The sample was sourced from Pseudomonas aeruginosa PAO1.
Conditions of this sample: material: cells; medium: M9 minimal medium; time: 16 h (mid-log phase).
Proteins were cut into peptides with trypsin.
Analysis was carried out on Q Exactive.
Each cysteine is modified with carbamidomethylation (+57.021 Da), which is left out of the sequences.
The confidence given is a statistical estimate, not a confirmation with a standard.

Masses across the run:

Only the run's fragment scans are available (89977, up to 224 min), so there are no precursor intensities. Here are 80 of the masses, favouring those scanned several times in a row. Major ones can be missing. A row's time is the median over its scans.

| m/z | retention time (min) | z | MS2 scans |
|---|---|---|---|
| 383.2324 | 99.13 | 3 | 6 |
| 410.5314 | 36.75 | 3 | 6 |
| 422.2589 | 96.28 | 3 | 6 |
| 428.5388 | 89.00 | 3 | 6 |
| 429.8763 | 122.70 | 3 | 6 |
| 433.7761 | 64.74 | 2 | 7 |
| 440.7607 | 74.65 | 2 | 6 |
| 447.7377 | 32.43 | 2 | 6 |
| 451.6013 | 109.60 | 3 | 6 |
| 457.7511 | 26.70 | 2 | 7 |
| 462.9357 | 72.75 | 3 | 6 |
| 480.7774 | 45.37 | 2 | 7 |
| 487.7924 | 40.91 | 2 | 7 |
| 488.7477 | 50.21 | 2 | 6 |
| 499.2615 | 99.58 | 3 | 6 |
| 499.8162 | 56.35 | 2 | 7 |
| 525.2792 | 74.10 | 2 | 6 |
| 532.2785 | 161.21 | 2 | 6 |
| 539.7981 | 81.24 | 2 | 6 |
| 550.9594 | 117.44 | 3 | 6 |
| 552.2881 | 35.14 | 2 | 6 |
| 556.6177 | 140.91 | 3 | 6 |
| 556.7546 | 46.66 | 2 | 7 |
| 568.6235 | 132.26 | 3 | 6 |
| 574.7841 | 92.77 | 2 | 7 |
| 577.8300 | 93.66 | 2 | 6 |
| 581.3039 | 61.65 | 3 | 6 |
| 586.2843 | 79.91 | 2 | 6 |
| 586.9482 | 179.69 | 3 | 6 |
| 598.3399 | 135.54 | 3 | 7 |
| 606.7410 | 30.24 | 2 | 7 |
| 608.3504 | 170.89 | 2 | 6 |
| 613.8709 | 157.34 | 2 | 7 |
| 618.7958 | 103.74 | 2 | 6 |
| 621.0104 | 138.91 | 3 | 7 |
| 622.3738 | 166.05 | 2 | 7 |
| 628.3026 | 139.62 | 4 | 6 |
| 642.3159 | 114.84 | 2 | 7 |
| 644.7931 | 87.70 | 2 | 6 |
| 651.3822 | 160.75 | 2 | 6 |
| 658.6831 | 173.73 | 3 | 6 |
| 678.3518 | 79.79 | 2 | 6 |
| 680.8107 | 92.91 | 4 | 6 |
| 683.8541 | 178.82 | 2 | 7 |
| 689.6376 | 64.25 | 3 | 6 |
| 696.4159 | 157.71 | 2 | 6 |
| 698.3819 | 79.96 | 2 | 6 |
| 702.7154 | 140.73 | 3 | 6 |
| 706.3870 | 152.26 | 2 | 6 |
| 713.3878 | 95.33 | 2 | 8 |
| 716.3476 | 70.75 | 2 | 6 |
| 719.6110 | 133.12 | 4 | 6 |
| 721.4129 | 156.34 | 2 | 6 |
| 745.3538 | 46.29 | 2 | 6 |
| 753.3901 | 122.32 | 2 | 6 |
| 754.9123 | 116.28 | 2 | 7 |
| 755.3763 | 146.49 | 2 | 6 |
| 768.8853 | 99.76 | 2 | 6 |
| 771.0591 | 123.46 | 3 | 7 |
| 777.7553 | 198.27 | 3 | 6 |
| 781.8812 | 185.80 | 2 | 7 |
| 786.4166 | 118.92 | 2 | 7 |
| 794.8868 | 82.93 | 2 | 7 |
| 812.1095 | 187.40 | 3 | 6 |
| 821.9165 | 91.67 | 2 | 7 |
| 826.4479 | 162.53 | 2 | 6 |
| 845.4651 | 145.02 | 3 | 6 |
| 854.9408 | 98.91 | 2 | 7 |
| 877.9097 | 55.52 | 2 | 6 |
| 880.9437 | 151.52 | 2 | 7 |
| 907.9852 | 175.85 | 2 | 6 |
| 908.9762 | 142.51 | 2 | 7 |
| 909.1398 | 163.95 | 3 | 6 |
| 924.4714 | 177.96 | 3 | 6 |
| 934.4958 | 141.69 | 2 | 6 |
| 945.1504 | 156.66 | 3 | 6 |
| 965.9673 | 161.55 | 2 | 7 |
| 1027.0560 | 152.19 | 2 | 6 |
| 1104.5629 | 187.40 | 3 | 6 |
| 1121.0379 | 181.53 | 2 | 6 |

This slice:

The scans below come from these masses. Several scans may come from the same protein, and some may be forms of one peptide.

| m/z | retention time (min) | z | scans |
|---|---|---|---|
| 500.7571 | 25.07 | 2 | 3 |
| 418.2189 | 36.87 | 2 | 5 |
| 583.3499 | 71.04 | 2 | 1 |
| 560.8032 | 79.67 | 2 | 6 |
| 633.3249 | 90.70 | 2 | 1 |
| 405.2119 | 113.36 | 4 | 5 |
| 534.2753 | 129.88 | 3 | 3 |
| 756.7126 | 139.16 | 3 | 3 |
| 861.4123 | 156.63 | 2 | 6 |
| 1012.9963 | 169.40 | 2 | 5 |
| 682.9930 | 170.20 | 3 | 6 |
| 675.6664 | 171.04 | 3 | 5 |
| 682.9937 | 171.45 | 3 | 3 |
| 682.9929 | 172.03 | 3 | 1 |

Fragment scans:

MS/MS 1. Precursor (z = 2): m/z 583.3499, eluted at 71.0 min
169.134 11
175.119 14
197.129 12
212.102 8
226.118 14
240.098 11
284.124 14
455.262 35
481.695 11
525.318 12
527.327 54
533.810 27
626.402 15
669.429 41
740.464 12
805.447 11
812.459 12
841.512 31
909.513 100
Possible peptides:
  VPQTAPGGVVLK: 0.90
Source protein: DEAD-box ATP-dependent RNA helicase RhpA (PA3950, Q9HX66)
Annotation:
a2	169.134
b2	197.129
int(PGG)	212.102
int(APG)	226.118
y11++	533.810
y7	669.429
y8	740.464
y9	841.512

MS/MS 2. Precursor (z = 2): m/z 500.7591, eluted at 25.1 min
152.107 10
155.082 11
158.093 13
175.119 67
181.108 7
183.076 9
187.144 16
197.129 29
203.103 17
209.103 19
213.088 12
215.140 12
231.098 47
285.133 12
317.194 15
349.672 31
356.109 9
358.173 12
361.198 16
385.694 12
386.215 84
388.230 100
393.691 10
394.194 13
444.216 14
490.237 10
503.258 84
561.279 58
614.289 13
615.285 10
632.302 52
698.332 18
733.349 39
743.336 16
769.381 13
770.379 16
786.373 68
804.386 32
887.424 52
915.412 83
Possible peptides: unidentified

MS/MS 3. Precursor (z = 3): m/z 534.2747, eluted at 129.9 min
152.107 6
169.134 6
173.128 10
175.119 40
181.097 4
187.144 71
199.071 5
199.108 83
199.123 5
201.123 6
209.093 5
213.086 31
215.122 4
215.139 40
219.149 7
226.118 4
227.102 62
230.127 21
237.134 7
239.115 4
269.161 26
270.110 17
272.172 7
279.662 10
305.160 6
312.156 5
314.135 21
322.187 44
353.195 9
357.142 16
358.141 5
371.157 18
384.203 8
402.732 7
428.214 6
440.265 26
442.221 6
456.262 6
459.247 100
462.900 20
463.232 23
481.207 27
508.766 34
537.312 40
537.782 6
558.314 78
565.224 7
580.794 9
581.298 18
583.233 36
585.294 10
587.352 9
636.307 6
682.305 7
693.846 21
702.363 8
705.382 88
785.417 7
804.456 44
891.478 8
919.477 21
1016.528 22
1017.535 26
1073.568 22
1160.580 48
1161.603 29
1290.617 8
Possible peptides:
  ITPESGPDVFVHFR: 0.99
Source protein: Probable cold-shock protein (PA0456, Q9I662)
Annotation:
y1	175.119
int(TP-H2O)	181.097
a2	187.144
int(TP)	199.108
int(PE-H2O)	209.093
int(PD)	213.086
b2	215.139
int(PE)	227.102
y3++	230.127
int(VH)	237.134
int(GPD)	270.110
y4++	279.662
y2-NH3	305.160
int(PDV)	312.156
int(PES)	314.135
y2	322.187
y5++	353.195
int(SGPD)	357.142
int(PESG)	371.157
int(FVH)	384.203
y6++	402.732
y3-NH3	442.221
y3	459.247
y12+++	462.900
y12+++ 13C	463.232
y8++	508.766
y4	558.314
y10++	580.794
int(PESGPD)	583.233
b6	585.294
y11-H2O++	636.307
y12++	693.846
y5	705.382
y6	804.456
y7	919.477
y8	1016.528
y8 13C	1017.535
y9	1073.568
y10	1160.580

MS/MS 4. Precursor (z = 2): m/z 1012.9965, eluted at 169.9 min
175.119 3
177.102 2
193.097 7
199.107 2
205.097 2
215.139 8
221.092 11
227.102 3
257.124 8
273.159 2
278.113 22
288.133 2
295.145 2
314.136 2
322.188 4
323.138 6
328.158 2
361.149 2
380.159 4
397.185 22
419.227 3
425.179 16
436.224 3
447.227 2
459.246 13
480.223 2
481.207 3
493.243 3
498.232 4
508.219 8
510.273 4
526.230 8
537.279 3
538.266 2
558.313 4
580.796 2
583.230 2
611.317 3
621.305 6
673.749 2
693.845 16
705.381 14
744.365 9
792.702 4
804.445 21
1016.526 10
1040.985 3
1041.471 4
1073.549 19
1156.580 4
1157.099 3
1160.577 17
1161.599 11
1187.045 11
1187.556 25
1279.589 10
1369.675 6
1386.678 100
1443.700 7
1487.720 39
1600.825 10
Against scan 3, this peptide measures about 424.18 Da heavier. Recurring here: that scan's y4, y5, y6, y8, y9, y10, y10++ and y12++.
Possible peptides:
  GYGFITPESGPDVFVHFR: 0.99
Source protein: Probable cold-shock protein (PA0456, Q9I662)
Annotation:
y1	175.119
int(GF-CO)	177.102
a2	193.097
int(TP)	199.107
int(GF)	205.097
int(IT)	215.139
b2	221.092
int(PE)	227.102
b3	278.113
int(PES)	314.136
y2	322.188
a4	397.185
int(GFIT)	419.227
b4	425.179
y3	459.246
a5	510.273
y9++	537.279
b5	538.266
y4	558.313
y10++	580.796
b6-H2O	621.305
y12++	693.845
y5	705.381
y13++	744.365
y6	804.445
y8	1016.526
y9	1073.549
y10	1160.577
y12	1386.678
y13	1487.720
y14	1600.825

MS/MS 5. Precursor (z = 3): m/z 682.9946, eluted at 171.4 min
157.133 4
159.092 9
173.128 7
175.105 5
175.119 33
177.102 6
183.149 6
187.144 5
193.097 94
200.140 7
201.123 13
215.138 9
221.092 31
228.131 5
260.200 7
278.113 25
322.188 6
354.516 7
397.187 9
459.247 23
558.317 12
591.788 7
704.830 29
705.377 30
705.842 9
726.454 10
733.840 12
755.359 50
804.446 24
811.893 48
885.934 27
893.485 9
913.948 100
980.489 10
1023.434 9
Against scan 4, the neutral mass is about 21.98 Da heavier. The peaks in common include scan 4's b2, b3, y1, y2, y3, y4, y5 and y6. Shifted by that mass, divided by the ion's charge: scan 4's y10++ to 591.788, y12++ to 704.830, y13++ to 755.359.
Possible peptides:
  GYGFITPESGPDVFVHFR plus a sodium ion in place of a proton (+21.982 Da), site not determined: 0.90
Source protein: Probable cold-shock protein (PA0456, Q9I662)
Annotation:
y1	175.119
int(IT-CO)	187.144
a2	193.097
int(IT)	215.138
b2	221.092
b3	278.113
y2	322.188
y3	459.247
y4	558.317
y10++	591.788
y12++	704.830
y5	705.377
y13++	755.359
y6	804.446
y14++	811.893
y16++	913.948

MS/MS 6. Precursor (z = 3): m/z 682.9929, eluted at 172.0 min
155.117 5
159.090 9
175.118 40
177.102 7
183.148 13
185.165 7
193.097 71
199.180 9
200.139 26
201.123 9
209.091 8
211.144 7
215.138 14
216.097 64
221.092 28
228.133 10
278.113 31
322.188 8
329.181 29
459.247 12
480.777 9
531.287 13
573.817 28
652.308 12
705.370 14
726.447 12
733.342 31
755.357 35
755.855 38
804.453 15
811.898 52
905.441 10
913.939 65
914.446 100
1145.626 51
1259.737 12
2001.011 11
The same precursor as scan 5. A modification may sit on another residue here, which would move the fragments between the two sites. The peaks in common include scan 5's b3, y1, y2, y3, y6, y13++, y14++ and y16++.
Possible peptides:
  GYGFITPESGPDVFVHFR with a sodium ion in place of a proton (+21.982 Da) (unlocalised): 0.90
Source protein: Probable cold-shock protein (PA0456, Q9I662)
Annotation:
y1	175.118
a2	193.097
int(IT)	215.138
b2	221.092
b3	278.113
y2	322.188
y3	459.247
y13++	755.357
y13++ 13C	755.855
y6	804.453
y14++	811.898
y16-NH3++	905.441
y16++	913.939
y16++ 13C	914.446

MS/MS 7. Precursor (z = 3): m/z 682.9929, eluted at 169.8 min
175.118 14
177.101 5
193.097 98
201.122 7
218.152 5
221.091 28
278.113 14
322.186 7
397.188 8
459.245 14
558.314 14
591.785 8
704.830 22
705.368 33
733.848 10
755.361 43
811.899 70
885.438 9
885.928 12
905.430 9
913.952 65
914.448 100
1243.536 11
The same precursor as scan 6, but 2 min earlier. A modification may sit on another residue here, which would move the fragments between the two sites. The peaks in common include that scan's b2, b3, y1, y2, y3, y13++, y14++ and y16++.
Possible peptides:
  GYGFITPESGPDVFVHFR + a sodium ion in place of a proton (+21.982 Da) (site open): 0.90
Source protein: Probable cold-shock protein (PA0456, Q9I662)
Annotation:
y1	175.118
a2	193.097
b2	221.091
b3	278.113
y2	322.186
y3	459.245
y4	558.314
y10++	591.785
y12++	704.830
y13++	755.361
y14++	811.899
y15++	885.438
y16-NH3++	905.430
y16++	913.952
y16++ 13C	914.448

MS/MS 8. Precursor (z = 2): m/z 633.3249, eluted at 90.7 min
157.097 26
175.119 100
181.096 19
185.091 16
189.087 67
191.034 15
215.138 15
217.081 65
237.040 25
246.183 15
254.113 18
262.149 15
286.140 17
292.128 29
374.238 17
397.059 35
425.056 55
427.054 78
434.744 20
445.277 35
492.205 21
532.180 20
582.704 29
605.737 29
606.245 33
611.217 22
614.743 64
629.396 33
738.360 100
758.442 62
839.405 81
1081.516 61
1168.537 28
Possible peptides:
  SEYQEALAQVK: 0.80
Source protein: Uncharacterized protein (PA3304, Q9HYU0), if the peptide is right
Annotation:
a2	189.087
b2	217.081
y2	246.183
y3	374.238
y8-H2O++	434.744
y4	445.277
int(YQEA)	492.205
y6	629.396
y7	758.442

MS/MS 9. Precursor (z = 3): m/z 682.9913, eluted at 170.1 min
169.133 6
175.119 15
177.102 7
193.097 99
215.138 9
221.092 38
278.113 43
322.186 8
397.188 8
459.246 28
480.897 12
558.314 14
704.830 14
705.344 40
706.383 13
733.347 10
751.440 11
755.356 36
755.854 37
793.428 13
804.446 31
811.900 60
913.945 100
Same precursor as scan 6, but 2 min earlier. Shared peaks include that scan's b3, y1, y2, y3, y6, y13++, y14++ and y16++.
Possible peptides:
  GYGFITPESGPDVFVHFR, carrying a sodium ion in place of a proton (+21.982 Da) at an undetermined site: 0.90
Source protein: Probable cold-shock protein (PA0456, Q9I662)
Annotation:
y1	175.119
a2	193.097
int(IT)	215.138
b2	221.092
b3	278.113
y2	322.186
y3	459.246
y4	558.314
y12++	704.830
y13++	755.356
y13++ 13C	755.854
y6	804.446
y14++	811.900
y16++	913.945

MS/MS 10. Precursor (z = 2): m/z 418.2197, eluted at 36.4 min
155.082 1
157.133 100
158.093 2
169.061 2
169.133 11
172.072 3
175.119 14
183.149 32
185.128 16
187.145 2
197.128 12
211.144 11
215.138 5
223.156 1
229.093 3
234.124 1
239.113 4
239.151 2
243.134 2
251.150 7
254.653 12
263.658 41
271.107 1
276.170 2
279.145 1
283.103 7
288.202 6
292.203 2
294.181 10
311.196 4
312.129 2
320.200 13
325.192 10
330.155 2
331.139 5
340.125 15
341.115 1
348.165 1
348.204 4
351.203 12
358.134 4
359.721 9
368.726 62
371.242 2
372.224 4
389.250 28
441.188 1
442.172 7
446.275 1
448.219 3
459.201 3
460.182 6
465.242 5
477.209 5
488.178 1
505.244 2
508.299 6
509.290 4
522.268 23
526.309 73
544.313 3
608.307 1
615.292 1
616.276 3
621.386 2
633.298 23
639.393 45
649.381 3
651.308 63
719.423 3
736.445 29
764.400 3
Possible peptides:
  AIEGNGFK: 0.99
Source protein: Probable cold-shock protein (PA0456, Q9I662)
Annotation:
a2	157.133
b2	185.128
int(GNG)	229.093
y2-H2O	276.170
y2	294.181
y3	351.203
int(EGNG)	358.134
y4-NH3	448.219
y4	465.242
y5-NH3	505.244
y5	522.268
y6-H2O	633.298
y6	651.308
y7	764.400
Further peaks fit a co-eluting peptide: VPLHTLR (2+, m/z 418.26): y1 175.119, b2 197.128, y2 288.202, y3 389.250, y4 526.309, y5 639.393, y6 736.445

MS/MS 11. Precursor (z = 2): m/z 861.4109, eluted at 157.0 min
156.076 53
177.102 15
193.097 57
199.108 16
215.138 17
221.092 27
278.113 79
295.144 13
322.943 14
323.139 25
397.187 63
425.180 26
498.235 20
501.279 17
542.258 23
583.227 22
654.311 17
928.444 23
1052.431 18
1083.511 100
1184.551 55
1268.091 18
Relative to scan 4, the neutral mass is about 303.17 Da lighter. Recurring here: that scan's b2, b3 and b4. Moved by the same mass, divided by the ion's charge: scan 4's y3 to 156.076 (y1 here), y6 to 501.279 (y4 here), y12 to 1083.511 (y10 here), y12++ to 542.258 (y10++ here), y13 to 1184.551 (y11 here).
Possible peptides:
  GYGFITPESGPDVFVH: 0.90
Source protein: Probable cold-shock protein (PA0456, Q9I662)
Annotation:
y1	156.076
a2	193.097
int(TP)	199.108
int(IT)	215.138
b2	221.092
b3	278.113
a4	397.187
b4	425.180
y4	501.279
y10++	542.258
y10	1083.511
y11	1184.551

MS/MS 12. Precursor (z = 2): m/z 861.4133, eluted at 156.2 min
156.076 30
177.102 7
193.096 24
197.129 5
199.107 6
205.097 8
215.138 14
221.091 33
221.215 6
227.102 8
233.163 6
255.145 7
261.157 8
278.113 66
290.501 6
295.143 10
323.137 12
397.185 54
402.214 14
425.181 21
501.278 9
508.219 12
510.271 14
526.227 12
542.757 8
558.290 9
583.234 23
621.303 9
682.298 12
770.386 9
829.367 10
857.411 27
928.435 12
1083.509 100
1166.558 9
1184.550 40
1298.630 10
Same precursor as scan 11. Shared peaks include that scan's b2, b3, b4, y1, y4, y10 and y11.
Possible peptides:
  GYGFITPESGPDVFVH: 0.99
Source protein: Probable cold-shock protein (PA0456, Q9I662)
Annotation:
y1	156.076
int(GF-CO)	177.102
a2	193.096
int(IT-H2O)	197.129
int(TP)	199.107
int(GF)	205.097
int(IT)	215.138
b2	221.091
int(PE)	227.102
int(FI-CO)	233.163
y2	255.145
int(FI)	261.157
b3	278.113
a4	397.185
y3	402.214
b4	425.181
y4	501.278
int(PDVFV)	558.290
int(PESGPD)	583.234
b6-H2O	621.303
y7	770.386
y8	857.411
y10	1083.509
y11-H2O	1166.558
y11	1184.550

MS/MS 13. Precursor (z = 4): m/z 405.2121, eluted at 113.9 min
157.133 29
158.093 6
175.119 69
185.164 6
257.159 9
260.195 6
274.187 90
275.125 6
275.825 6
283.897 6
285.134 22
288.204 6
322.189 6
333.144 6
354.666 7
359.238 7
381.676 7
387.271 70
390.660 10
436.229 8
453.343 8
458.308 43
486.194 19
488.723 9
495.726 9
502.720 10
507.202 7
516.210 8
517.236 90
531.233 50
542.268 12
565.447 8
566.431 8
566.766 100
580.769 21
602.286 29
Possible peptides: unidentified

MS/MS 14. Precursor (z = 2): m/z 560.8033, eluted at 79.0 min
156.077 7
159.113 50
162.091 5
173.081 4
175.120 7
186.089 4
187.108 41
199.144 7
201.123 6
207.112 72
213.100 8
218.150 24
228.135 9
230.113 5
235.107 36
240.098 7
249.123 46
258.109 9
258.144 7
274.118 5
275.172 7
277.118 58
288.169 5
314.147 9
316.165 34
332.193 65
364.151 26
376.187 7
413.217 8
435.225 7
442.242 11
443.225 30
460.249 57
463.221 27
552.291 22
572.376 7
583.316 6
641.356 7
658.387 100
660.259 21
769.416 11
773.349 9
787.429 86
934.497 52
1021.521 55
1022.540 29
Possible peptides:
  VSFEVVQGQK: 0.99
Source protein: Probable cold-shock protein (PA0456, Q9I662)
Annotation:
a2	159.113
int(QG)	186.089
b2	187.108
int(VV)	199.144
int(SF-CO)	207.112
int(VQ)	228.135
int(SF)	235.107
int(FE-CO)	249.123
y2-NH3	258.144
y2	275.172
int(FE)	277.118
int(QGQ)	314.147
b3-H2O	316.165
y3	332.193
int(SFE)	364.151
int(FEV)	376.187
int(VQGQ)	413.217
a4	435.225
y4-H2O	442.242
y4-NH3	443.225
y4	460.249
b4	463.221
precursor-NH3++	552.291
y6-NH3	641.356
y6	658.387
y7-H2O	769.416
y7	787.429
y8	934.497
y9	1021.521

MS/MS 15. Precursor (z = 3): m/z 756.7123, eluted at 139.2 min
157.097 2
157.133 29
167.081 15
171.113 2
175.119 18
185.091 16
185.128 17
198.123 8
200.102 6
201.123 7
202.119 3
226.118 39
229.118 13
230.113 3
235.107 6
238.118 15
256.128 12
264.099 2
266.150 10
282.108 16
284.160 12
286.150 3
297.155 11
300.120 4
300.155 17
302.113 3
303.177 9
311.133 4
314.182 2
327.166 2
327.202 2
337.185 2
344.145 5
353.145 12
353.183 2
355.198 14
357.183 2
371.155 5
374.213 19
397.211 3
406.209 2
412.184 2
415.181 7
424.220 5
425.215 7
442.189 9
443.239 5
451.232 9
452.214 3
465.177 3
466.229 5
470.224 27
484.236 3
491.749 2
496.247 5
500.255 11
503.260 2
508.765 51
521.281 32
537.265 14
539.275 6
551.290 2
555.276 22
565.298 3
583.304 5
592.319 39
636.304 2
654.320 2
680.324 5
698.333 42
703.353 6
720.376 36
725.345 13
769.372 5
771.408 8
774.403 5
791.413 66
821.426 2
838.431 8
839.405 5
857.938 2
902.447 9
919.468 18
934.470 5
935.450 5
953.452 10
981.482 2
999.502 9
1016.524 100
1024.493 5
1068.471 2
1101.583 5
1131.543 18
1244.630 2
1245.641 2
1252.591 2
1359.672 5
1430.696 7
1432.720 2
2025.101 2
Possible peptides: none found

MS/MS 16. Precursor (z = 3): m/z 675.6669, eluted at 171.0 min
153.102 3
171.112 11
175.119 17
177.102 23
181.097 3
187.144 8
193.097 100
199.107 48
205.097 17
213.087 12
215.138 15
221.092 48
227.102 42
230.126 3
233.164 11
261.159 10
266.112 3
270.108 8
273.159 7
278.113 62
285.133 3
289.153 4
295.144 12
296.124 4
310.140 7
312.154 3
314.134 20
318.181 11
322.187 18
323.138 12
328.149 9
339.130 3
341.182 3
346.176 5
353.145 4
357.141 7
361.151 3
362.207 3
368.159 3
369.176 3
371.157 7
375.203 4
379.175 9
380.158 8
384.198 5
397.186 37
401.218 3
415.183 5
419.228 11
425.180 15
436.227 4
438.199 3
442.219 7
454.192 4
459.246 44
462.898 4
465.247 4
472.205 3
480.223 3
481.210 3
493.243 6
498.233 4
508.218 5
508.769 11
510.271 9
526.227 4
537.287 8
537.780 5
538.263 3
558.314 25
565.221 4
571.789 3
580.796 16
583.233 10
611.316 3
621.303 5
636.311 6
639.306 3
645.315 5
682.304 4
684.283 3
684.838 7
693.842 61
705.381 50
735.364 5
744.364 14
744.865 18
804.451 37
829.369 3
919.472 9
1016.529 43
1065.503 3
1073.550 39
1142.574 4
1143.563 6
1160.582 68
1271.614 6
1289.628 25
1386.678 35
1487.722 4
Same neutral mass as scan 4, in a different charge state. Recurring here: scan 4's y8, y9, y10, y10++, y12, y12++, y13 and y13++.
Possible peptides:
  GYGFITPESGPDVFVHFR: 0.99
Source protein: Probable cold-shock protein (PA0456, Q9I662)
Annotation:
int(TP-CO)	171.112
y1	175.119
int(GF-CO)	177.102
int(TP-H2O)	181.097
int(IT-CO)	187.144
a2	193.097
int(TP)	199.107
int(GF)	205.097
int(PD)	213.087
int(IT)	215.138
b2	221.092
int(PE)	227.102
y3++	230.126
int(FI-CO)	233.164
int(FI)	261.159
int(GPD)	270.108
b3	278.113
int(HF)	285.133
int(PES-H2O)	296.124
int(TPE-H2O)	310.140
int(PDV)	312.154
int(PES)	314.134
int(GFI)	318.181
y2	322.187
int(TPE)	328.149
int(SGPD)	357.141
int(FIT)	362.207
int(YGF)	368.159
int(GPDV)	369.176
int(PESG)	371.157
a4	397.186
int(TPES)	415.183
int(GFIT)	419.228
b4	425.180
y3-NH3	442.219
y3	459.246
y8++	508.769
a5	510.271
b5	538.263
y4	558.314
y10-H2O++	571.789
y10++	580.796
int(PESGPD)	583.233
a6	611.316
b6-H2O	621.303
y11-H2O++	636.311
b6	639.306
y11++	645.315
y12-H2O++	684.838
y12++	693.842
y5	705.381
y13-H2O++	735.364
y13++	744.364
y13++ 13C	744.865
y6	804.451
y7	919.472
y8	1016.529
y9	1073.550
y10-H2O	1142.574
y10-NH3	1143.563
y10	1160.582
y11-H2O	1271.614
y11	1289.628
y12	1386.678
y13	1487.722

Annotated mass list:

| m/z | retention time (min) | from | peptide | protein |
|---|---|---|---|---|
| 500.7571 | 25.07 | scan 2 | no label | - |
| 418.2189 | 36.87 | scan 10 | AIEGNGFK | Probable cold-shock protein (Q9I662) |
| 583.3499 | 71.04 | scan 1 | VPQTAPGGVVLK | DEAD-box ATP-dependent RNA helicase RhpA (Q9HX66) |
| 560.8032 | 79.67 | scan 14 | VSFEVVQGQK | Probable cold-shock protein (Q9I662) |
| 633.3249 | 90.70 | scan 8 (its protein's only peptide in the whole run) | SEYQEALAQVK (uncertain) | Uncharacterized protein (Q9HYU0), if the peptide is right (rests on one peptide) |
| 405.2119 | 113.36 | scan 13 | no label | - |
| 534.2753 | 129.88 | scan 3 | ITPESGPDVFVHFR | Probable cold-shock protein (Q9I662) |
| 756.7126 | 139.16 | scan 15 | no label | - |
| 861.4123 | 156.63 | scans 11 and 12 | GYGFITPESGPDVFVH | Probable cold-shock protein (Q9I662) |
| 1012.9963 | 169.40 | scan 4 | GYGFITPESGPDVFVHFR | Probable cold-shock protein (Q9I662) |
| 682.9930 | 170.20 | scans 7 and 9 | GYGFITPESGPDVFVHFR plus a sodium ion in place of a proton (+21.982 Da), site not determined | Probable cold-shock protein (Q9I662) |
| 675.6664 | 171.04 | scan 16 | GYGFITPESGPDVFVHFR | Probable cold-shock protein (Q9I662) |
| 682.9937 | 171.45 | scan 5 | GYGFITPESGPDVFVHFR with a sodium ion in place of a proton (+21.982 Da) (unlocalised) | Probable cold-shock protein (Q9I662) |
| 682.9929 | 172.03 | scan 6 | GYGFITPESGPDVFVHFR + a sodium ion in place of a proton (+21.982 Da) (site open) | Probable cold-shock protein (Q9I662) |

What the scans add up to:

- Scans 3, 4, 5, 6, 7, 9, 10, 11, 12, 14 and 16: 5 peptides of Probable cold-shock protein (PA0456, Q9I662). These scans cover residues 16-41 and 49-58 of its 69 residues.